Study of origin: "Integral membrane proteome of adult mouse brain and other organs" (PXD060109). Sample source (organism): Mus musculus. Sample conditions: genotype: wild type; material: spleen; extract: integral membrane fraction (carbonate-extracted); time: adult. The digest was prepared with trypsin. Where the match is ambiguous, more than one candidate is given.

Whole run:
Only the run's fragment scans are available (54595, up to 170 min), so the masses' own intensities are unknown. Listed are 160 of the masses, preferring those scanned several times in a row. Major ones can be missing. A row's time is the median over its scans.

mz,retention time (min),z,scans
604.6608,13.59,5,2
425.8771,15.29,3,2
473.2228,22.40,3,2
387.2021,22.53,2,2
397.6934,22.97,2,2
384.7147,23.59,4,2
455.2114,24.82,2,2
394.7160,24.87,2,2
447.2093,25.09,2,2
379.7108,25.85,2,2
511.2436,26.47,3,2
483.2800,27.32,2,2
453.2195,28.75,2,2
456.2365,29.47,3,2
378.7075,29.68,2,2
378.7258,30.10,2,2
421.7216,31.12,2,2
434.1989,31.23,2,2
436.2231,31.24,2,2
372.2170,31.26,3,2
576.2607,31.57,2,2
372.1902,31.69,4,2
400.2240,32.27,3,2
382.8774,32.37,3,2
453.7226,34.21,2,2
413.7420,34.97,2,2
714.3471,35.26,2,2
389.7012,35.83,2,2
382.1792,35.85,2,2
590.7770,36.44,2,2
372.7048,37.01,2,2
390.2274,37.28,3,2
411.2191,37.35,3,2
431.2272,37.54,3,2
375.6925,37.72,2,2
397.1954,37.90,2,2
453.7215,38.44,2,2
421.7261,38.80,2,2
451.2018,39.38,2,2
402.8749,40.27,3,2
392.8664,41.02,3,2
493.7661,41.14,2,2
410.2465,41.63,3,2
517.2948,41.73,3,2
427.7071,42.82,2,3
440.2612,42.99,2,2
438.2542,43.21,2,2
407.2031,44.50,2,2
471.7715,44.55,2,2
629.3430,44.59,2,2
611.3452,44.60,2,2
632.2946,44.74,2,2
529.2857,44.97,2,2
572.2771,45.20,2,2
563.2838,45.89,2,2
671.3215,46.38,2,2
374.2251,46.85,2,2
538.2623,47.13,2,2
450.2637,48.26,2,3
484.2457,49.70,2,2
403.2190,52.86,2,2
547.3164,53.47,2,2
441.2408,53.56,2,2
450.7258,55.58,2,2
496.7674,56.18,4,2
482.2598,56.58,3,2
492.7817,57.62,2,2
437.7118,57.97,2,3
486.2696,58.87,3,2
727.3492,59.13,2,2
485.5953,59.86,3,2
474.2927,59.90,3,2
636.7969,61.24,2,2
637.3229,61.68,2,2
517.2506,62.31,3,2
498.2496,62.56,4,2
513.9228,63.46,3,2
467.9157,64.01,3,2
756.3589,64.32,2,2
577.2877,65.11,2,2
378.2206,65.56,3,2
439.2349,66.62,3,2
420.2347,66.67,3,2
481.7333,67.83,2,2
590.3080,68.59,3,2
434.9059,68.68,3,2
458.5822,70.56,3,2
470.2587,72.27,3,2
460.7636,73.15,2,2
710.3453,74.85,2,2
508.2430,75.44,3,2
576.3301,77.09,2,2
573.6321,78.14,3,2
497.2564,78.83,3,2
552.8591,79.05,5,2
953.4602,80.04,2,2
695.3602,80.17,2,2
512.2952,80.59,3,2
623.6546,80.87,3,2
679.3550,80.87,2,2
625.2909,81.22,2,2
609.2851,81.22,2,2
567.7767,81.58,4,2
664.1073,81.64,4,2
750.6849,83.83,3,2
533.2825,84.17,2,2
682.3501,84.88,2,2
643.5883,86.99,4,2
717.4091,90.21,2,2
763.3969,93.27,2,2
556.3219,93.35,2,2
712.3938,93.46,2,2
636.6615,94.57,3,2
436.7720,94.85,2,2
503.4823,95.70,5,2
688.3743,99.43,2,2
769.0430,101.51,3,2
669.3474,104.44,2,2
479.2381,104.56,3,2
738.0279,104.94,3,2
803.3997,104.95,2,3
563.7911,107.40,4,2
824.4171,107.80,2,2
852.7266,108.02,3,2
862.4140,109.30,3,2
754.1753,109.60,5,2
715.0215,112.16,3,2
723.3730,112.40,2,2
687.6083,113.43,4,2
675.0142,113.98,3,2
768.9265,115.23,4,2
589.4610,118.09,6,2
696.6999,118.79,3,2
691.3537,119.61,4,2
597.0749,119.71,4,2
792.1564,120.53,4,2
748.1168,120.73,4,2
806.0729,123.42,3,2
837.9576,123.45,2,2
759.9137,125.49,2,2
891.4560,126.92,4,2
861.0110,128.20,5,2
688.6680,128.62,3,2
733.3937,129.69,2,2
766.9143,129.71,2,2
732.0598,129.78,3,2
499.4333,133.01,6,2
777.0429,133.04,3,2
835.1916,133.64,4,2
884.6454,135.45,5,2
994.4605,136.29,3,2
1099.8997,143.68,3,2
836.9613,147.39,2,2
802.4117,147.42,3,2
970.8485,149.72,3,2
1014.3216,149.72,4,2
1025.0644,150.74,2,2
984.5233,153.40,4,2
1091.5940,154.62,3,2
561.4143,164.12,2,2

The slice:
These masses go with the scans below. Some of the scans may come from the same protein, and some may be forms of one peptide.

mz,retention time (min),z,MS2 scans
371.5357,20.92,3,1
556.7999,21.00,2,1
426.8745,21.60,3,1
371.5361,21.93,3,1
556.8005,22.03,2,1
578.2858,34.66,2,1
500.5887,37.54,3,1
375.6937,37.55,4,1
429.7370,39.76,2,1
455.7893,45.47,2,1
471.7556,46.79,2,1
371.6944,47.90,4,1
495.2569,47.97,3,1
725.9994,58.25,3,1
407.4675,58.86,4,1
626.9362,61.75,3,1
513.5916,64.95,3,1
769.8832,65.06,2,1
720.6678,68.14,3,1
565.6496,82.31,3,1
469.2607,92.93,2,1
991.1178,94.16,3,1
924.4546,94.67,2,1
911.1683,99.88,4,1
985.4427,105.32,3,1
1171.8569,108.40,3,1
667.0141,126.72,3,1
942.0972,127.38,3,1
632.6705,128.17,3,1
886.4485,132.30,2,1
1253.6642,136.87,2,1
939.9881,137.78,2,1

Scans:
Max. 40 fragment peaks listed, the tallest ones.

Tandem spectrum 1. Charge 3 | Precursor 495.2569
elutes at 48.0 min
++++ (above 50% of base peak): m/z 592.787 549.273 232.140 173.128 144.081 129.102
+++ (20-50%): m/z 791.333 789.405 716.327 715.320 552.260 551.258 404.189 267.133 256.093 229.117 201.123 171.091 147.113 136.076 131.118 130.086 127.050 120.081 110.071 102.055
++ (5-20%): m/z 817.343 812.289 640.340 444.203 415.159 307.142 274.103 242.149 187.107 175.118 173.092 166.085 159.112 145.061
Top hit: VSISPGDHVMEGKK (confidence 90%)
Ions assigned: 102.055 [immonium E]; 110.071 [immonium H]; 129.102 [y1-H2O]; 130.086 [y1-NH3]; 147.113 [y1]; 159.112 [a2]; 187.107 [b2]; 549.273 [y10²⁺]; 592.787 [y11²⁺]

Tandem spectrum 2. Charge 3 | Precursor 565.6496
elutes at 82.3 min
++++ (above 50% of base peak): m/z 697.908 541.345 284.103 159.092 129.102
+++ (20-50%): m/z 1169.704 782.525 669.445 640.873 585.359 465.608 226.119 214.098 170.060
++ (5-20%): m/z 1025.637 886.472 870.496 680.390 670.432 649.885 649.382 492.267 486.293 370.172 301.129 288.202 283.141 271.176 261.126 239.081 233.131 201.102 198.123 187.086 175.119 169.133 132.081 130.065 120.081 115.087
Top hit: WNPQGSGSVLKPGVLR (confidence 99%)
Ions assigned: 159.092 [immonium W]; 175.119 [y1]; 198.123 [int PQ-CO]; 226.119 [int PQ]; 271.176 [y5²⁺]; 283.141 [int PQG]; 284.103 [b2-NH3]; 288.202 [y2]; 301.129 [b2]; 370.172 [int PQGS]; 465.608 [y14³⁺]; 541.345 [y5]; 640.873 [y13-NH3²⁺]; 649.382 [y13²⁺]; 649.885 [y13²⁺+i]; 669.445 [y6]; 697.908 [y14²⁺]; 782.525 [y7]; 1025.637 [y10]; 1169.704 [y12]

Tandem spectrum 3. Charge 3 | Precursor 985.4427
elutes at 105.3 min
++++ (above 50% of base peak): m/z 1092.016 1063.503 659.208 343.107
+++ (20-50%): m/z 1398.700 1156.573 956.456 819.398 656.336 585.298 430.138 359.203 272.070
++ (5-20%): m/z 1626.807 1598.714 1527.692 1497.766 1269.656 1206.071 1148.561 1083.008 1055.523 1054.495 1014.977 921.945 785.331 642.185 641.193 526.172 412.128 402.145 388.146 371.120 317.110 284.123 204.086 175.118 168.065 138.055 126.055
Top hit: C[+57.0215]Q[-17.0265]ASNDIGPGESEEVELTVHYAPEPSR (confidence 75%); alternatively none of these (confidence 25%)
Ions assigned: 175.118 [y1]; 272.070 [b2]; 284.123 [int PGE]; 317.110 [int SND]; 343.107 [b3]; 359.203 [y3]; 388.146 [int ASND]; 402.145 [a4]; 412.128 [b4-H2O]; 430.138 [b4]; 526.172 [b5-H2O]; 585.298 [y5]; 641.193 [b6-H2O]; 642.185 [b6-NH3]; 656.336 [y6]; 659.208 [b6]; 819.398 [y7]; 921.945 [y16²⁺]; 956.456 [y8]; 1014.977 [y18²⁺]; 1054.495 [y19-H2O²⁺]; 1055.523 [y9]; 1063.503 [y19²⁺]; 1083.008 [y20-H2O²⁺]; 1092.016 [y20²⁺]; 1148.561 [y21²⁺]; 1156.573 [y10]; 1206.071 [y22²⁺]; 1269.656 [y11]; 1398.700 [y12]; 1497.766 [y13]; 1626.807 [y14]

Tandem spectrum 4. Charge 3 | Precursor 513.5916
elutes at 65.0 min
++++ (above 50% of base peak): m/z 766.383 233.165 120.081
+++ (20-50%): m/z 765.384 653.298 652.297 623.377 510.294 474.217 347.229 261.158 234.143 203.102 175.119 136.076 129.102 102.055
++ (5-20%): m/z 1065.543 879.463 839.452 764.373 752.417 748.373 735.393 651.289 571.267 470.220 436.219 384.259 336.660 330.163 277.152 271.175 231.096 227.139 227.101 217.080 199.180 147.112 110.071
Top hit: TEKDPESELYLSK (confidence 99%)
Ions assigned: 102.055 [immonium E]; 129.102 [y1-H2O]; 136.076 [immonium Y]; 147.112 [y1]; 203.102 [a2]; 231.096 [b2]; 234.143 [y2]; 330.163 [int SEL]; 347.229 [y3]; 470.220 [int EKDP]; 474.217 [b4]; 510.294 [y4]; 571.267 [b5]; 623.377 [y5]; 735.393 [y6-NH3]; 752.417 [y6]; 839.452 [y7]; 1065.543 [y9]

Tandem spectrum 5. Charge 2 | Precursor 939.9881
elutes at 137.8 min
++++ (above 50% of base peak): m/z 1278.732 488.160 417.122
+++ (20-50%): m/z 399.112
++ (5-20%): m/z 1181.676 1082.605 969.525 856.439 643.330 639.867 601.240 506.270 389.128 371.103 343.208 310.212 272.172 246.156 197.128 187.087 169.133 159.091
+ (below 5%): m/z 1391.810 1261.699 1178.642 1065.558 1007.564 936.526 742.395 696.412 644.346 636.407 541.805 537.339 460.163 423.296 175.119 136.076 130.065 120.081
Top hit: C[+39.9949]SWALPVILNVHYAPR (confidence 70%); alternatively none of these (confidence 30%)
Ions assigned: 136.076 [immonium Y]; 159.091 [immonium W]; 169.133 [int PV-CO]; 175.119 [y1]; 197.128 [int PV]; 272.172 [y2]; 310.212 [int LPV]; 343.208 [y3]; 389.128 [a3]; 399.112 [b3-H2O]; 417.122 [b3]; 423.296 [int LPVI]; 460.163 [a4]; 488.160 [b4]; 506.270 [y4]; 537.339 [int PVILN]; 541.805 [y9²⁺]; 601.240 [b5]; 636.407 [int PVILNV]; 639.867 [y11²⁺]; 643.330 [y5]; 696.412 [y12²⁺]; 742.395 [y6]; 856.439 [y7]; 969.525 [y8]; 1082.605 [y9]; 1181.676 [y10]; 1261.699 [y11-NH3]; 1278.732 [y11]; 1391.810 [y12]

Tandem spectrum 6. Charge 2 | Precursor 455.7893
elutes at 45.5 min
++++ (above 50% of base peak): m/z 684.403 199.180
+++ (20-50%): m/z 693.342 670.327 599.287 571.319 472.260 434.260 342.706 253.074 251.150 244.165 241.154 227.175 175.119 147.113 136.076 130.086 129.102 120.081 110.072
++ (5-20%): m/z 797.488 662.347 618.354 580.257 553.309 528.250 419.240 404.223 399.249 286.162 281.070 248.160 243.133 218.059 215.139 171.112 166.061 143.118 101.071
Top hit: LILHSVTK (confidence 99%)
Ions assigned: 110.072 [immonium H]; 129.102 [y1-H2O]; 130.086 [y1-NH3]; 147.113 [y1]; 199.180 [a2]; 227.175 [b2]; 248.160 [y2]; 251.150 [int LH]; 286.162 [y5²⁺]; 342.706 [y6²⁺]; 399.249 [y7²⁺]; 434.260 [y4]; 553.309 [y5-H2O]; 571.319 [y5]; 684.403 [y6]; 797.488 [y7]

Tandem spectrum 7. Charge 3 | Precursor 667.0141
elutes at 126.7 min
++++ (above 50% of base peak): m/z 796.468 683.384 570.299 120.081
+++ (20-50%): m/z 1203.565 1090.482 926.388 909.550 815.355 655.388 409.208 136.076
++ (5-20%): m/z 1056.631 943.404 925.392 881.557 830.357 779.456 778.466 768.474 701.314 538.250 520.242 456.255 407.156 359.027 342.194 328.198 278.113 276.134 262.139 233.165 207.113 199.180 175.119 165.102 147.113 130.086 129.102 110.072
Top hit: ARLDNILLFQNYEFDK (confidence 99%)
Ions assigned: 120.081 [immonium F]; 129.102 [y1-H2O]; 130.086 [y1-NH3]; 136.076 [immonium Y]; 147.113 [y1]; 262.139 [y2]; 276.134 [int FQ]; 278.113 [int NY]; 342.194 [b6²⁺]; 407.156 [int NYE]; 409.208 [y3]; 456.255 [b4]; 520.242 [y4-H2O]; 538.250 [y4]; 570.299 [b5]; 655.388 [a6]; 683.384 [b6]; 701.314 [y5]; 768.474 [a7]; 796.468 [b7]; 815.355 [y6]; 881.557 [a8]; 909.550 [b8]; 926.388 [y7-NH3]; 1090.482 [y8]; 1203.565 [y9]

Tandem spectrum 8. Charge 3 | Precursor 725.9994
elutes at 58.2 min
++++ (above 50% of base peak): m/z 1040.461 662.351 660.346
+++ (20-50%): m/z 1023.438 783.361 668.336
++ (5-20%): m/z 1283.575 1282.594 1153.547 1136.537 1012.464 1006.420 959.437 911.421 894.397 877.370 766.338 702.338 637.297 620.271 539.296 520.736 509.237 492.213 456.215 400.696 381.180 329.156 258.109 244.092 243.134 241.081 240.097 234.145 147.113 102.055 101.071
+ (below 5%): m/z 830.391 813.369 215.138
Top hit: DGRPLEDQELEQEQQM[+15.9949]SK (confidence 99%)
Ions assigned: 101.071 [immonium Q]; 102.055 [immonium E]; 147.113 [y1]; 215.138 [int LE-CO]; 234.145 [y2]; 240.097 [int QE-H2O]; 243.134 [int LE]; 244.092 [int DQ]; 258.109 [int QE]; 329.156 [b3]; 381.180 [y3]; 456.215 [b8²⁺]; 492.213 [y4-NH3]; 509.237 [y4]; 520.736 [b9²⁺]; 539.296 [b5]; 620.271 [y5-NH3]; 637.297 [y5]; 668.336 [b6]; 702.338 [y6-CH4SO]; 766.338 [y6]; 783.361 [b7]; 877.370 [y7-NH3]; 894.397 [y7]; 911.421 [b8]; 959.437 [y8-CH4SO]; 1006.420 [y8-NH3]; 1012.464 [a9]; 1023.438 [y8]; 1040.461 [b9]; 1153.547 [b10]; 1282.594 [b11]

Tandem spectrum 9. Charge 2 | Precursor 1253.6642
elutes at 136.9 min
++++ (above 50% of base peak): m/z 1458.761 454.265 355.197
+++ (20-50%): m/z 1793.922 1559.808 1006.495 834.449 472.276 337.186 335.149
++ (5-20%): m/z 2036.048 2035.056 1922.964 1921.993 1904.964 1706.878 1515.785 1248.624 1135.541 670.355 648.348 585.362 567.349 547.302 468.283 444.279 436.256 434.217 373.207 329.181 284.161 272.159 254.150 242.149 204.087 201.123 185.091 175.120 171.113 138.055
Top hit: AVTTVIQSFTPILEGDSVTLVC[+57.0215]R (confidence 99%)
Ions assigned: 171.113 [b2]; 175.120 [y1]; 201.123 [int VT]; 242.149 [int IQ]; 254.150 [b3-H2O]; 272.159 [b3]; 329.181 [int IQS]; 335.149 [y2]; 355.197 [b4-H2O]; 373.207 [b4]; 434.217 [y3]; 444.279 [a5]; 454.265 [b5-H2O]; 472.276 [b5]; 547.302 [y4]; 567.349 [b6-H2O]; 585.362 [b6]; 648.348 [y5]; 834.449 [y7]; 1006.495 [y9]; 1135.541 [y10]; 1248.624 [y11]; 1458.761 [y13]; 1559.808 [y14]; 1706.878 [y15]; 1793.922 [y16]; 2035.056 [y18]; 2036.048 [y18+i]

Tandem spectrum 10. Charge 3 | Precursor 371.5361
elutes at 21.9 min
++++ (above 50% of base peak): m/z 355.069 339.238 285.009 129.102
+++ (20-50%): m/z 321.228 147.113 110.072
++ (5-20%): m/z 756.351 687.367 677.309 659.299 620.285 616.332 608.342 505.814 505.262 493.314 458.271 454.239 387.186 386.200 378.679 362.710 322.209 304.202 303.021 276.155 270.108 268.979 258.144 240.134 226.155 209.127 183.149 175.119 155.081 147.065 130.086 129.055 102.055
Top hit: KPIPGDTQEK (confidence 99%)
Ions assigned: 102.055 [immonium E]; 129.102 [y1-H2O]; 130.086 [y1-NH3]; 147.113 [y1]; 209.127 [b2-NH3]; 226.155 [b2]; 258.144 [y2-H2O]; 270.108 [int PGD]; 276.155 [y2]; 321.228 [b3-H2O]; 322.209 [b3-NH3]; 339.238 [b3]; 378.679 [y7-H2O²⁺]; 386.200 [y3-H2O]; 387.186 [y3-NH3]; 493.314 [b5]; 505.262 [y4]; 608.342 [b6]; 620.285 [y5]; 659.299 [y6-H2O]; 677.309 [y6]; 756.351 [y7-H2O]

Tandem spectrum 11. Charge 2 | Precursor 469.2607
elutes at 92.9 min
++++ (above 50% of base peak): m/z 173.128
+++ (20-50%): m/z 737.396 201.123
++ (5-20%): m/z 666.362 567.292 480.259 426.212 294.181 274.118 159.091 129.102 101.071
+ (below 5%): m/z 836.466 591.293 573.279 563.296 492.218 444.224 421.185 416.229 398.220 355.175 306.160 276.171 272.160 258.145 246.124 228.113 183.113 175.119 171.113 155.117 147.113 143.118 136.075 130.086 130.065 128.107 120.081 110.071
Top hit: TVAVSWFK (confidence 99%)
Ions assigned: 120.081 [immonium F]; 129.102 [y1-H2O]; 130.086 [y1-NH3]; 143.118 [int VA-CO]; 147.113 [y1]; 159.091 [immonium W]; 171.113 [int VA]; 173.128 [a2]; 183.113 [b2-H2O]; 201.123 [b2]; 246.124 [int SW-CO]; 258.145 [int AVS]; 272.160 [b3]; 274.118 [int SW]; 276.171 [y2-H2O]; 294.181 [y2]; 421.185 [int SWF]; 444.224 [int AVSW]; 480.259 [y3]; 567.292 [y4]; 666.362 [y5]; 737.396 [y6]; 836.466 [y7]

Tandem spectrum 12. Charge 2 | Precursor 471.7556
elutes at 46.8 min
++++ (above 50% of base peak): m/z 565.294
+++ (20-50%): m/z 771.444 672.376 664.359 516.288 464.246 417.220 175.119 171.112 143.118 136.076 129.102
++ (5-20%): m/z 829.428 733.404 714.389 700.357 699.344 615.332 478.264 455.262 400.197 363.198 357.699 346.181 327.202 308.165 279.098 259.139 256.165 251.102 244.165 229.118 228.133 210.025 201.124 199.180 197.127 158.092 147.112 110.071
Top hit: LDVHYAPK (confidence 99%)
Ions assigned: 110.071 [immonium H]; 129.102 [y1-H2O]; 136.076 [immonium Y]; 147.112 [y1]; 201.124 [a2]; 229.118 [b2]; 244.165 [y2]; 308.165 [y5²⁺]; 357.699 [y6²⁺]; 400.197 [int VHY]; 478.264 [y4]; 699.344 [b6]; 714.389 [y6]
Likely interfering peptide: AVVGVVAGGGR (2+), giving 171.112 [b2]; 175.119 [y1]; 327.202 [b4]; 346.181 [y4]; 417.220 [y5]; 516.288 [y6]; 672.376 [y8]; 771.444 [y9]

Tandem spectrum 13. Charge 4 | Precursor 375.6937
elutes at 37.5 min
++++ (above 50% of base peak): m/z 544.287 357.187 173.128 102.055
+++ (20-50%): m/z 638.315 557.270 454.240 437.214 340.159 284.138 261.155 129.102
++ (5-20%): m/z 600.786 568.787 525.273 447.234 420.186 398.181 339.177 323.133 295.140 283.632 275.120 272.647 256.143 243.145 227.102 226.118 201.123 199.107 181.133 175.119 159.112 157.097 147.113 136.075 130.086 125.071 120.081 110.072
Against scan 1, the neutral mass is about 16.00 Da heavier. Recurring here: scan 1's y1. Moved by the same mass, divided by the ion's charge: that scan's y10²⁺ to 557.270, y11²⁺ to 600.786.
Top hit: VSISPGDHVM[+15.9949]EGKK (confidence 60%); alternatively none of these (confidence 40%)
Ions assigned: 102.055 [immonium E]; 110.072 [immonium H]; 129.102 [y1-H2O]; 130.086 [y1-NH3]; 147.113 [y1]; 159.112 [a2]; 525.273 [y10-CH4SO²⁺]; 557.270 [y10²⁺]; 568.787 [y11-CH4SO²⁺]; 600.786 [y11²⁺]; 638.315 [b7-H2O]
Likely interfering peptide: KNNPEPWNK (3+), giving 243.145 [b2]; 261.155 [y2]; 357.187 [b3]; 447.234 [y3]; 454.240 [b4]; 544.287 [y4]

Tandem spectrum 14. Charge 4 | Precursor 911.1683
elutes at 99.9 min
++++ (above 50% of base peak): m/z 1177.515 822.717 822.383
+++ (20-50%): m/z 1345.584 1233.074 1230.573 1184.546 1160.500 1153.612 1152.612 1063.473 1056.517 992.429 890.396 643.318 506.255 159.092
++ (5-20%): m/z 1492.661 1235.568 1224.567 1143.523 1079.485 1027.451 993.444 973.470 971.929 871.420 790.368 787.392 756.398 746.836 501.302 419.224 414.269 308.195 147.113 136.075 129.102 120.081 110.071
Top hit: KATLSC[+57.0215]ESDANPPISQYTWFDSSGQDLHSSGQK (confidence 99%)
Ions assigned: 110.071 [immonium H]; 120.081 [immonium F]; 129.102 [y1-H2O]; 136.075 [immonium Y]; 147.113 [y1]; 159.092 [immonium W]; 308.195 [int PPI]; 414.269 [b4]; 419.224 [y4]; 501.302 [b5]; 506.255 [y5]; 643.318 [y6]; 746.836 [y14²⁺]; 756.398 [y7]; 790.368 [b7]; 822.383 [y22³⁺]; 822.717 [y22³⁺+i]; 871.420 [y8]; 890.396 [y16²⁺]; 971.929 [y17²⁺]; 992.429 [b9]; 1027.451 [y18-NH3²⁺]; 1056.517 [y10]; 1063.473 [b10]; 1079.485 [y19²⁺]; 1143.523 [y11]; 1160.500 [b11-NH3]; 1177.515 [b11]; 1184.546 [y21²⁺]; 1224.567 [y22-NH3²⁺]; 1230.573 [y12]; 1233.074 [y22²⁺]; 1345.584 [y13]; 1492.661 [y14]

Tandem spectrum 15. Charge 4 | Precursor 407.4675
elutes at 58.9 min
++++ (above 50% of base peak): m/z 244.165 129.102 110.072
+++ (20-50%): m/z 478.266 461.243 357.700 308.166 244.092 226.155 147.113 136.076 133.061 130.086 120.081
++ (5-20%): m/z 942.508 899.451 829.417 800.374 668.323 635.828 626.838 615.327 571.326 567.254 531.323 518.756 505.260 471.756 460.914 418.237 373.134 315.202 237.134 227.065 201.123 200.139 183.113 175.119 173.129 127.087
Against scan 12, this peptide measures about 684.34 Da heavier. Recurring here: that scan's y1, y2, y4, y5²⁺ and y6²⁺.
Top hit: IDQEAKLDVHYAPK (confidence 99%)
Ions assigned: 110.072 [immonium H]; 129.102 [y1-H2O]; 130.086 [y1-NH3]; 136.076 [immonium Y]; 147.113 [y1]; 200.139 [int AK]; 201.123 [a2]; 226.155 [y2-H2O]; 237.134 [int VH]; 244.092 [int DQ]; 244.165 [y2]; 308.166 [y5²⁺]; 315.202 [y3]; 357.700 [y6²⁺]; 373.134 [int DQE]; 461.243 [y4-NH3]; 471.756 [y8²⁺]; 478.266 [y4]; 505.260 [y13³⁺]; 571.326 [y10²⁺]; 615.327 [y5]; 626.838 [y11-H2O²⁺]; 668.323 [b6-NH3]; 829.417 [y7]; 942.508 [y8]

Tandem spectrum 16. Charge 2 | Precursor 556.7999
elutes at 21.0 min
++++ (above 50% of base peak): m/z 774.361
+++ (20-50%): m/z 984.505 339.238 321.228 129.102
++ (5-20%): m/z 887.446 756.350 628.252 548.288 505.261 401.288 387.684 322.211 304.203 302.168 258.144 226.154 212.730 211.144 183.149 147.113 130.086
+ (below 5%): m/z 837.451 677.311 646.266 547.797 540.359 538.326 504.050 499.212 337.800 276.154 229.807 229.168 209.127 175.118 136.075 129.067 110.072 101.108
The same neutral mass as scan 10, at another charge. Shared peaks include that scan's b2, b3, y1, y2, y4 and y6.
Top hit: KPIPGDTQEK (confidence 99%)
Ions assigned: 101.108 [a1]; 129.102 [y1-H2O]; 130.086 [y1-NH3]; 147.113 [y1]; 183.149 [int PI-CO]; 209.127 [b2-NH3]; 211.144 [int PI]; 226.154 [b2]; 258.144 [y2-H2O]; 276.154 [y2]; 321.228 [b3-H2O]; 322.211 [b3-NH3]; 339.238 [b3]; 387.684 [y7²⁺]; 499.212 [int PGDTQ]; 505.261 [y4]; 547.797 [prec-H2O²⁺]; 548.288 [prec-NH3²⁺]; 628.252 [int PGDTQE]; 677.311 [y6]; 756.350 [y7-H2O]; 774.361 [y7]; 837.451 [b8]; 887.446 [y8]; 984.505 [y9]

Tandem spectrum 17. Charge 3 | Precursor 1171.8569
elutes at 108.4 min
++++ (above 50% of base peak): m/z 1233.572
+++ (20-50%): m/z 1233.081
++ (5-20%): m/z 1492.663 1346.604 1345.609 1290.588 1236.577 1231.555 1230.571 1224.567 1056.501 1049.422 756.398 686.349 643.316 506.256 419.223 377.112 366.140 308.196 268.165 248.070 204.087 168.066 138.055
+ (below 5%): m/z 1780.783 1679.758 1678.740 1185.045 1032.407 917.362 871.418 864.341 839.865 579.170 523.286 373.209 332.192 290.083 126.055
Against scan 14, this peptide measures about 128.10 Da lighter. Shared peaks include scan 14's y6, y7, y8, y10, y12, y13, y14 and y22²⁺. Shifted by that mass: that scan's b5 to 373.209 (b4 here), b9 to 864.341 (b8 here), b11 to 1049.422 (b10 here).
Top hit: ATLSC[+57.0215]ESDANPPISQYTWFDSSGQDLHSSGQK (confidence 90%)
Ions assigned: 248.070 [int SC[+57.0215]]; 268.165 [b3-H2O]; 290.083 [int C[+57.0215]E]; 308.196 [int PPI]; 332.192 [y3]; 373.209 [b4]; 377.112 [int SC[+57.0215]E]; 419.223 [y4]; 506.256 [y5]; 523.286 [int PPISQ]; 643.316 [y6]; 686.349 [int PPISQY]; 756.398 [y7]; 839.865 [y15²⁺]; 864.341 [b8]; 871.418 [y8]; 917.362 [b9-H2O]; 1032.407 [b10-NH3]; 1049.422 [b10]; 1056.501 [y10]; 1224.567 [y22-NH3²⁺]; 1230.571 [y12]; 1233.081 [y22²⁺]; 1345.609 [y13]; 1346.604 [y13+i]; 1492.663 [y14]; 1678.740 [y15]

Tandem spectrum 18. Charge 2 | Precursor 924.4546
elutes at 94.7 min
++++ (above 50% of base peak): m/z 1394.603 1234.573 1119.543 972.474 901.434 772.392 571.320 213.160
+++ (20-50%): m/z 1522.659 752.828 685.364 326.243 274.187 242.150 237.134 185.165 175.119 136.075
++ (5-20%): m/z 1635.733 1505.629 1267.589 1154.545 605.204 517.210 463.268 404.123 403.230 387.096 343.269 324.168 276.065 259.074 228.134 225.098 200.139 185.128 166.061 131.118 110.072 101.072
Top hit: VLLQC[+57.0215]DFAESNPAEVR (confidence 99%)
Ions assigned: 101.072 [immonium Q]; 175.119 [y1]; 185.165 [a2]; 213.160 [b2]; 242.150 [int LQ]; 274.187 [y2]; 276.065 [int C[+57.0215]D]; 326.243 [b3]; 403.230 [y3]; 404.123 [int QC[+57.0215]D]; 517.210 [int LQC[+57.0215]D]; 571.320 [y5]; 685.364 [y6]; 752.828 [y13-H2O²⁺]; 772.392 [y7]; 901.434 [y8]; 972.474 [y9]; 1119.543 [y10]; 1234.573 [y11]; 1394.603 [y12]; 1505.629 [y13-NH3]; 1522.659 [y13]; 1635.733 [y14]

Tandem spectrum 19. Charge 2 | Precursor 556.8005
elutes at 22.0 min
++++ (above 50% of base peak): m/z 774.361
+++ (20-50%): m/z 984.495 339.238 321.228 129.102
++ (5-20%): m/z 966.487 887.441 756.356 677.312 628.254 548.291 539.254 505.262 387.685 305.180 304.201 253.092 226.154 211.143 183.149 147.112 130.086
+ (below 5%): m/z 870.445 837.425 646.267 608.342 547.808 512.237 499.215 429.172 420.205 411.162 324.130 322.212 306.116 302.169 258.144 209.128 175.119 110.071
The same neutral mass as scan 10, at another charge and at about the same time. The peaks in common include that scan's b2, b3, b6, y1, y4 and y6.
Top hit: KPIPGDTQEK (confidence 99%)
Ions assigned: 129.102 [y1-H2O]; 130.086 [y1-NH3]; 147.112 [y1]; 183.149 [int PI-CO]; 209.128 [b2-NH3]; 211.143 [int PI]; 226.154 [b2]; 258.144 [y2-H2O]; 321.228 [b3-H2O]; 322.212 [b3-NH3]; 339.238 [b3]; 387.685 [y7²⁺]; 499.215 [int PGDTQ]; 505.262 [y4]; 548.291 [prec-NH3²⁺]; 608.342 [b6]; 628.254 [int PGDTQE]; 677.312 [y6]; 756.356 [y7-H2O]; 774.361 [y7]; 887.441 [y8]; 966.487 [b9]; 984.495 [y9]

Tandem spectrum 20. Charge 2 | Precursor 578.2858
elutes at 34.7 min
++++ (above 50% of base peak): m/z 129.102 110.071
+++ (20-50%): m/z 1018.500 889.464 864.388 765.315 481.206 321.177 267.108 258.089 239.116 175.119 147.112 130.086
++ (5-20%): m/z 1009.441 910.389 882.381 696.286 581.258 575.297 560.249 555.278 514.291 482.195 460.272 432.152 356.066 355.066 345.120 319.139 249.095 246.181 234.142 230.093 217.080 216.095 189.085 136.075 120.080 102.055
Top hit: HESQVDS[+27.9949]VVK (confidence 85%); alternatively none of these (confidence 15%)
Ions assigned: 102.055 [immonium E]; 110.071 [immonium H]; 129.102 [y1-H2O]; 130.086 [y1-NH3]; 147.112 [y1]; 189.085 [int ES-CO]; 216.095 [int SQ]; 217.080 [int ES]; 239.116 [a2]; 246.181 [y2]; 249.095 [b2-H2O]; 267.108 [b2]; 460.272 [y4]; 482.195 [b4]; 575.297 [y5]; 581.258 [b5]; 696.286 [b6]; 889.464 [y8]; 910.389 [b8]; 1009.441 [b9]; 1018.500 [y9]

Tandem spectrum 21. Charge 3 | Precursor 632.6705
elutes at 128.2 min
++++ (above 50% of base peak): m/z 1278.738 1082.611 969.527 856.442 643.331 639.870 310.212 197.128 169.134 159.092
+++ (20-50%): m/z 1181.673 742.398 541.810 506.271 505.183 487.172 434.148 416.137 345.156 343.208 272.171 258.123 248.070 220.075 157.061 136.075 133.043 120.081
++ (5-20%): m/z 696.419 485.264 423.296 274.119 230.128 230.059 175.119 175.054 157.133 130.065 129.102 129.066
Top hit: C[+57.0215]SWALPVILNVHYAPR (confidence 99%)
Ions assigned: 133.043 [a1]; 136.075 [immonium Y]; 159.092 [immonium W]; 169.134 [int PV-CO]; 175.119 [y1]; 197.128 [int PV]; 220.075 [a2]; 230.059 [b2-H2O]; 230.128 [int WA-CO]; 248.070 [b2]; 258.123 [int WA]; 272.171 [y2]; 274.119 [int SW]; 310.212 [int LPV]; 343.208 [y3]; 345.156 [int SWA]; 416.137 [b3-H2O]; 423.296 [int LPVI]; 434.148 [b3]; 485.264 [y8²⁺]; 487.172 [b4-H2O]; 505.183 [b4]; 506.271 [y4]; 541.810 [y9²⁺]; 639.870 [y11²⁺]; 643.331 [y5]; 696.419 [y12²⁺]; 742.398 [y6]; 856.442 [y7]; 969.527 [y8]; 1082.611 [y9]; 1181.673 [y10]; 1278.738 [y11]

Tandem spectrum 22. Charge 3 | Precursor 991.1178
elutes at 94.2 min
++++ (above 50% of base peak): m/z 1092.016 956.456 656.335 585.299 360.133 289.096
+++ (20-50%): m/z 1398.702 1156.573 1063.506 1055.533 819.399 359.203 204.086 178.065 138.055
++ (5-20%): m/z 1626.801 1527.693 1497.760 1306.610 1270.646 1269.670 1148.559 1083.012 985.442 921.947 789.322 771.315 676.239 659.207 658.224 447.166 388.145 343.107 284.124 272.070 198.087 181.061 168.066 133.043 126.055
Top hit: C[+57.0215]QASNDIGPGESEEVELTVHYAPEPSR (confidence 99%)
Ions assigned: 133.043 [a1]; 272.070 [b2-NH3]; 284.124 [int PGE]; 289.096 [b2]; 343.107 [b3-NH3]; 359.203 [y3]; 360.133 [b3]; 388.145 [int ASND]; 447.166 [b4]; 585.299 [y5]; 656.335 [y6]; 658.224 [b6-H2O]; 659.207 [b6-NH3]; 676.239 [b6]; 771.315 [b7-H2O]; 789.322 [b7]; 819.399 [y7]; 921.947 [y16²⁺]; 956.456 [y8]; 985.442 [prec-NH3³⁺]; 1055.533 [y9]; 1063.506 [y19²⁺]; 1083.012 [y20-H2O²⁺]; 1092.016 [y20²⁺]; 1148.559 [y21²⁺]; 1156.573 [y10]; 1269.670 [y11]; 1306.610 [y24²⁺]; 1398.702 [y12]; 1497.760 [y13]; 1626.801 [y14]

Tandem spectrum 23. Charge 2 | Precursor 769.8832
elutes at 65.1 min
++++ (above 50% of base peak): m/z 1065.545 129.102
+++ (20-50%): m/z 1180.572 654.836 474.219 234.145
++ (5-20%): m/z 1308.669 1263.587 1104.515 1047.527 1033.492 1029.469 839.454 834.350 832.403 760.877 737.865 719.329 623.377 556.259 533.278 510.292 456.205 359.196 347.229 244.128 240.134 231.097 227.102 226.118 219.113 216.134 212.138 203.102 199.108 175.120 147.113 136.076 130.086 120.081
Same neutral mass as scan 4, in a different charge state and at about the same time. Shared peaks include scan 4's b4, y1, y2, y3, y4, y5, y7 and y9.
Top hit: TEKDPESELYLSK (confidence 99%)
Ions assigned: 129.102 [y1-H2O]; 130.086 [y1-NH3]; 136.076 [immonium Y]; 147.113 [y1]; 199.108 [int PE-CO]; 203.102 [a2]; 216.134 [y2-H2O]; 227.102 [int PE]; 231.097 [b2]; 234.145 [y2]; 244.128 [int KD]; 347.229 [y3]; 359.196 [b3]; 456.205 [b4-H2O]; 474.219 [b4]; 510.292 [y4]; 533.278 [y9²⁺]; 556.259 [int PESEL]; 623.377 [y5]; 654.836 [y11²⁺]; 760.877 [prec-H2O²⁺]; 839.454 [y7]; 1029.469 [b9]; 1047.527 [y9-H2O]; 1065.545 [y9]; 1180.572 [y10]; 1308.669 [y11]

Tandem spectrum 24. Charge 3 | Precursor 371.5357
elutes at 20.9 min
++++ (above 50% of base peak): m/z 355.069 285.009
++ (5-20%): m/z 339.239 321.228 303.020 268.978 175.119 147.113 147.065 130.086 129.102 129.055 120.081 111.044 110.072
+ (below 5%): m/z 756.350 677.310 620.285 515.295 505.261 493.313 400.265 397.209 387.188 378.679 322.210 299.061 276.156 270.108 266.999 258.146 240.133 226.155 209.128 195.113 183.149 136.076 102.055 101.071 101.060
The same neutral mass as scan 16, in a different charge state and at about the same time. Shared peaks include scan 16's b2, b3, y1, y2, y4 and y6.
Top hit: KPIPGDTQEK (confidence 99%)
Ions assigned: 101.071 [immonium Q]; 102.055 [immonium E]; 129.102 [y1-H2O]; 130.086 [y1-NH3]; 147.113 [y1]; 209.128 [b2-NH3]; 226.155 [b2]; 258.146 [y2-H2O]; 276.156 [y2]; 321.228 [b3-H2O]; 322.210 [b3-NH3]; 339.239 [b3]; 378.679 [y7-H2O²⁺]; 387.188 [y3-NH3]; 493.313 [b5]; 505.261 [y4]; 620.285 [y5]; 677.310 [y6]; 756.350 [y7-H2O]

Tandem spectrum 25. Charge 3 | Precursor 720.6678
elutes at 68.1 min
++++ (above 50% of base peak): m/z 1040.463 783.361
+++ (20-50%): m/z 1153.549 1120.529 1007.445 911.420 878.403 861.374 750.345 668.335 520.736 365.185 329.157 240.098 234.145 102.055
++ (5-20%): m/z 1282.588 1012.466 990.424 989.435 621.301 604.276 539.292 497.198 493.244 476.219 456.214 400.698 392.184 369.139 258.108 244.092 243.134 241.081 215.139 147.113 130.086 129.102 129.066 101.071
Against scan 8, the neutral mass is about 15.99 Da lighter. Shared peaks include that scan's b8, b8²⁺, b9, b9²⁺, b10, b11, y1 and y2. Shifted by that mass: that scan's y3 to 365.185, y4 to 493.244, y5 to 621.301, y6 to 750.345, y7 to 878.403.
Top hit: DGRPLEDQELEQEQQMSK (confidence 99%)
Ions assigned: 101.071 [immonium Q]; 102.055 [immonium E]; 129.102 [y1-H2O]; 130.086 [y1-NH3]; 147.113 [y1]; 215.139 [int LE-CO]; 234.145 [y2]; 240.098 [int QE-H2O]; 243.134 [int LE]; 244.092 [int DQ]; 258.108 [int QE]; 329.157 [b3]; 365.185 [y3]; 392.184 [b7²⁺]; 456.214 [b8²⁺]; 476.219 [y4-NH3]; 493.244 [y4]; 520.736 [b9²⁺]; 539.292 [b5]; 604.276 [y5-NH3]; 621.301 [y5]; 668.335 [b6]; 750.345 [y6]; 783.361 [b7]; 861.374 [y7-NH3]; 878.403 [y7]; 911.420 [b8]; 989.435 [y8-H2O]; 990.424 [y8-NH3]; 1007.445 [y8]; 1012.466 [a9]; 1040.463 [b9]; 1120.529 [y9]; 1153.549 [b10]; 1282.588 [b11]

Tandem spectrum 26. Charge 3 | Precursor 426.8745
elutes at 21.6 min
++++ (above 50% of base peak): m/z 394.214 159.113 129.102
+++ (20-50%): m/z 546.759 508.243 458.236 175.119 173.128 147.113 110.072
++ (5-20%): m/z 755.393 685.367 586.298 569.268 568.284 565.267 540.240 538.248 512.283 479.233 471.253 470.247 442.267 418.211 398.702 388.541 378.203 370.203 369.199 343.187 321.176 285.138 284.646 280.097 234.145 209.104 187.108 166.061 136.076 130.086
Top hit: SVKC[+47.9847]QVQHSSK (confidence 75%); alternatively none of these (confidence 25%)
Ions assigned: 110.072 [immonium H]; 129.102 [y1-H2O]; 130.086 [y1-NH3]; 147.113 [y1]; 159.113 [a2]; 187.108 [b2]; 234.145 [y2]; 280.097 [int KC[+47.9847]]; 284.646 [y5-H2O²⁺]; 285.138 [y5-NH3²⁺]; 321.176 [y3]; 343.187 [y6²⁺]; 398.702 [y7-NH3²⁺]; 458.236 [y4]; 538.248 [y9-NH3²⁺]; 546.759 [y9²⁺]; 568.284 [y5-H2O]; 569.268 [y5-NH3]; 586.298 [y5]; 685.367 [y6]

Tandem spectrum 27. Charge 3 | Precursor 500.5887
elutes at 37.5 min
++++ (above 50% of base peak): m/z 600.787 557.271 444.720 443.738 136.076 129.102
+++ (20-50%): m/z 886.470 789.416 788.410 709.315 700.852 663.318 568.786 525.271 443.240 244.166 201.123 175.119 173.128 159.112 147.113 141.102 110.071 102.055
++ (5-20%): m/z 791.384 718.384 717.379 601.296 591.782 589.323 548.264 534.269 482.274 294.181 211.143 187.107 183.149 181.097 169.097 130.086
Compared with scan 1, the neutral mass is about 16.00 Da heavier. Recurring here: that scan's b2 and y1. Shifted by that mass, divided by the ion's charge: that scan's y10²⁺ to 557.271, y11²⁺ to 600.787.
Top hit: VSISPGDHVM[+15.9949]EGKK (confidence 90%)
Ions assigned: 102.055 [immonium E]; 110.071 [immonium H]; 129.102 [y1-H2O]; 130.086 [y1-NH3]; 147.113 [y1]; 159.112 [a2]; 169.097 [b2-H2O]; 187.107 [b2]; 525.271 [y10-CH4SO²⁺]; 548.264 [y10-H2O²⁺]; 557.271 [y10²⁺]; 568.786 [y11-CH4SO²⁺]; 591.782 [y11-H2O²⁺]; 600.787 [y11²⁺]

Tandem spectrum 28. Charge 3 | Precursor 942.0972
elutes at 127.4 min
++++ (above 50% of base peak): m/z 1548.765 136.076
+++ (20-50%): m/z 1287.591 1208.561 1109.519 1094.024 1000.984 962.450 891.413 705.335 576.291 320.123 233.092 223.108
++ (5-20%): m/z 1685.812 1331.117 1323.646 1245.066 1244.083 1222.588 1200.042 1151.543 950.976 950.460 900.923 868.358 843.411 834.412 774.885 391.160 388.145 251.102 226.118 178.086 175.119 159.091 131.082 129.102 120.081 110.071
Top hit: YSSANDWTVDHPQTLFAWEGAC[+57.0215]IR (confidence 99%)
Ions assigned: 110.071 [immonium H]; 120.081 [immonium F]; 136.076 [immonium Y]; 159.091 [immonium W]; 175.119 [y1]; 223.108 [a2]; 226.118 [int PQ]; 233.092 [b2-H2O]; 251.102 [b2]; 320.123 [b3-H2O]; 388.145 [int SAND]; 391.160 [b4-H2O]; 576.291 [y5]; 705.335 [y6]; 774.885 [y13²⁺]; 834.412 [y14-H2O²⁺]; 843.411 [y14²⁺]; 891.413 [y7]; 900.923 [y15²⁺]; 950.460 [y16²⁺]; 962.450 [y8]; 1000.984 [y17²⁺]; 1094.024 [y18²⁺]; 1109.519 [y9]; 1151.543 [y19²⁺]; 1200.042 [y20-NH3²⁺]; 1208.561 [y20²⁺]; 1222.588 [y10]; 1244.083 [y21²⁺]; 1287.591 [y22²⁺]; 1323.646 [y11]; 1331.117 [y23²⁺]; 1548.765 [y13]; 1685.812 [y14]

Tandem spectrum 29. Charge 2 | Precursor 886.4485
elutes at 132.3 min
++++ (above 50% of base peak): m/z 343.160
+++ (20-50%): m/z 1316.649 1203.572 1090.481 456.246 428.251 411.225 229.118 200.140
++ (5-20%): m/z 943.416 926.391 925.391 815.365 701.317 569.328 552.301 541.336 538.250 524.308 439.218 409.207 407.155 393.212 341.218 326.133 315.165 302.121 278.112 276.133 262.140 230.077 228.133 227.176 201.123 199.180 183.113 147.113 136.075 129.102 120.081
Compared with scan 7, the neutral mass is about 227.14 Da lighter. Shared peaks include scan 7's y1, y2, y3, y4, y5, y6, y8 and y9. Moved by the same mass: scan 7's b4 to 229.118 (b2 here), b5 to 343.160 (b3 here), b6 to 456.246 (b4 here), b7 to 569.328 (b5 here).
Top hit: LDNILLFQNYEFDK (confidence 99%)
Ions assigned: 120.081 [immonium F]; 129.102 [y1-H2O]; 136.075 [immonium Y]; 147.113 [y1]; 199.180 [int IL-CO]; 200.140 [int NI-CO]; 201.123 [a2]; 227.176 [int IL]; 228.133 [int NI]; 229.118 [b2]; 230.077 [int DN]; 262.140 [y2]; 276.133 [int FQ]; 278.112 [int NY]; 315.165 [a3]; 326.133 [b3-NH3]; 341.218 [int NIL]; 343.160 [b3]; 407.155 [int NYE]; 409.207 [y3]; 428.251 [a4]; 439.218 [b4-NH3]; 456.246 [b4]; 538.250 [y4]; 541.336 [a5]; 552.301 [b5-NH3]; 569.328 [b5]; 701.317 [y5]; 815.365 [y6]; 926.391 [y7-NH3]; 943.416 [y7]; 1090.481 [y8]; 1203.572 [y9]; 1316.649 [y10]

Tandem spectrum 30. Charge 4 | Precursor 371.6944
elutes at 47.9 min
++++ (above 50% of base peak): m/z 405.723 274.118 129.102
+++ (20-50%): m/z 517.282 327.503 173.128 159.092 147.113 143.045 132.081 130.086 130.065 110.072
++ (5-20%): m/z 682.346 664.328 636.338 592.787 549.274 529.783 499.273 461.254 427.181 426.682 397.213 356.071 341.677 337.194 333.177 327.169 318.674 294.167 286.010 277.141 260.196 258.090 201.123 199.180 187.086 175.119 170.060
Same neutral mass as scan 1, at another charge and at about the same time. The peaks in common include that scan's y1, y10²⁺ and y11²⁺.
Top hit: VSISPGDHVMEGKK (confidence 60%); alternatively none of these (confidence 40%)
Ions assigned: 110.072 [immonium H]; 129.102 [y1-H2O]; 130.086 [y1-NH3]; 147.113 [y1]; 337.194 [y6-H2O²⁺]; 405.723 [y7-H2O²⁺]; 549.274 [y10²⁺]; 592.787 [y11²⁺]

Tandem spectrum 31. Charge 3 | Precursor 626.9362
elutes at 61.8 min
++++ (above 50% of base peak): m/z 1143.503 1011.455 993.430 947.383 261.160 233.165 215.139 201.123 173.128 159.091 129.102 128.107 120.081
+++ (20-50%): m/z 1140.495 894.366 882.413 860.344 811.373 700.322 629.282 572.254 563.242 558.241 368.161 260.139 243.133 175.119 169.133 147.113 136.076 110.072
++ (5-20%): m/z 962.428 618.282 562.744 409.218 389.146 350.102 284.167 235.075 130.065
Top hit: VTWDSM[+15.9949]PVSC[+57.0215]AAC[+57.0215]NHK (confidence 99%)
Ions assigned: 110.072 [immonium H]; 129.102 [y1-H2O]; 147.113 [y1]; 159.091 [immonium W]; 173.128 [a2]; 201.123 [b2]; 235.075 [int SM[+15.9949]]; 350.102 [int DSM[+15.9949]]; 389.146 [int WDS]; 558.241 [y4]; 572.254 [y10²⁺]; 629.282 [y5]; 700.322 [y6]; 860.344 [y7]; 947.383 [y8]; 1143.503 [y10]
Likely interfering peptide: IEEAC[+57.0215]EIYAR (2+), giving 175.119 [y1]; 243.133 [b2]; 409.218 [y3]; 811.373 [y6]; 882.413 [y7]; 1011.455 [y8]; 1140.495 [y9]

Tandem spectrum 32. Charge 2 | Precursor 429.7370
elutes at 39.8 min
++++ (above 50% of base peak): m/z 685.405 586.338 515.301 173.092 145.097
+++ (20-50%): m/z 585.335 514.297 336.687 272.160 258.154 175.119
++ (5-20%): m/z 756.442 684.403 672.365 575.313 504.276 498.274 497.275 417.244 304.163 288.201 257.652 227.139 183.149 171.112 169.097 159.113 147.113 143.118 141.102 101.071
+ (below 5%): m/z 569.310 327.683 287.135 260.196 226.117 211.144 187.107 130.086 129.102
Top hit: VSPASEIR (confidence 99%)
Ions assigned: 159.113 [a2]; 169.097 [b2-H2O]; 175.119 [y1]; 187.107 [b2]; 288.201 [y2]; 327.683 [y6-H2O²⁺]; 336.687 [y6²⁺]; 417.244 [y3]; 504.276 [y4]; 575.313 [y5]; 672.365 [y6]
Likely interfering peptide: TAVAPIER (2+), giving 173.092 [b2]; 272.160 [b3]; 304.163 [y2]; 514.297 [y4]; 585.335 [y5]; 684.403 [y6]

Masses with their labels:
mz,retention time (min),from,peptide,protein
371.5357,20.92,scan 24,KPIPGDTQEK,Cd22
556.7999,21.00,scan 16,KPIPGDTQEK,Cd22
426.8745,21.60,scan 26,SVKC[+47.9847]QVQHSSK (uncertain),"Cd22, if the peptide is right"
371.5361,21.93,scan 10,KPIPGDTQEK,Cd22
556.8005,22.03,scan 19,KPIPGDTQEK,Cd22
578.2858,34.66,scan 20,HESQVDS[+27.9949]VVK,Reep5
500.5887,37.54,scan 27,VSISPGDHVM[+15.9949]EGKK,Cd22
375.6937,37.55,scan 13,VSISPGDHVM[+15.9949]EGKK (uncertain),"Cd22, if the peptide is right"
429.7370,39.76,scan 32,VSPASEIR,Cd22
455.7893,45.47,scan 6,LILHSVTK,Cd22
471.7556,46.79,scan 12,LDVHYAPK,Cd22
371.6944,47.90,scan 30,VSISPGDHVMEGKK (uncertain),"Cd22, if the peptide is right"
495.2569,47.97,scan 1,VSISPGDHVMEGKK,Cd22
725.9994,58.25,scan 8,DGRPLEDQELEQEQQM[+15.9949]SK,Cd22
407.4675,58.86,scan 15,IDQEAKLDVHYAPK,Cd22
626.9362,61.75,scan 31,VTWDSM[+15.9949]PVSC[+57.0215]AAC[+57.0215]NHK,Cd22
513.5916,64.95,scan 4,TEKDPESELYLSK,Cd22
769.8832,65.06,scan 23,TEKDPESELYLSK,Cd22
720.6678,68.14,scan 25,DGRPLEDQELEQEQQMSK,Cd22
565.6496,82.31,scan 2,WNPQGSGSVLKPGVLR,Cd22
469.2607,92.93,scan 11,TVAVSWFK,Cd22
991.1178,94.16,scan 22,C[+57.0215]QASNDIGPGESEEVELTVHYAPEPSR,Cd22
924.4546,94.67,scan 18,VLLQC[+57.0215]DFAESNPAEVR,Cd22
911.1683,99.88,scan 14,KATLSC[+57.0215]ESDANPPISQYTWFDSSGQDLHSSGQK,Cd22
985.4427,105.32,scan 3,C[+57.0215]Q[-17.0265]ASNDIGPGESEEVELTVHYAPEPSR (uncertain),"Cd22, if the peptide is right"
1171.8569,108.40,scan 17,ATLSC[+57.0215]ESDANPPISQYTWFDSSGQDLHSSGQK,Cd22
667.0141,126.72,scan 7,ARLDNILLFQNYEFDK,Cd22
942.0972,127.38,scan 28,YSSANDWTVDHPQTLFAWEGAC[+57.0215]IR,Cd22
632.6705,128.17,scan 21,C[+57.0215]SWALPVILNVHYAPR,Cd22
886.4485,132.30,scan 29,LDNILLFQNYEFDK,Cd22
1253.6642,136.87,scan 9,AVTTVIQSFTPILEGDSVTLVC[+57.0215]R,Cd22
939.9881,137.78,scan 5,C[+39.9949]SWALPVILNVHYAPR (uncertain),"Cd22, if the peptide is right"

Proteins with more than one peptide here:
- Scans 1, 2, 4, 6, 7, 8, 9, 10, 11, 12, 14, 15, 16, 17, 18, 19, 21, 22, 23, 24, 25, 27, 28, 29, 31 and 32: 20 peptides of B-cell receptor CD22 (Cd22, P35329). These scans cover residues 20-43, 55-70, 86-98, 289-322, 330-356, 392-401, 428-464, 477-492, 496-527, 534-541, 546-561 and 619-664 of its 868 residues. Scans 3, 5, 13, 26 and 30 may belong here too.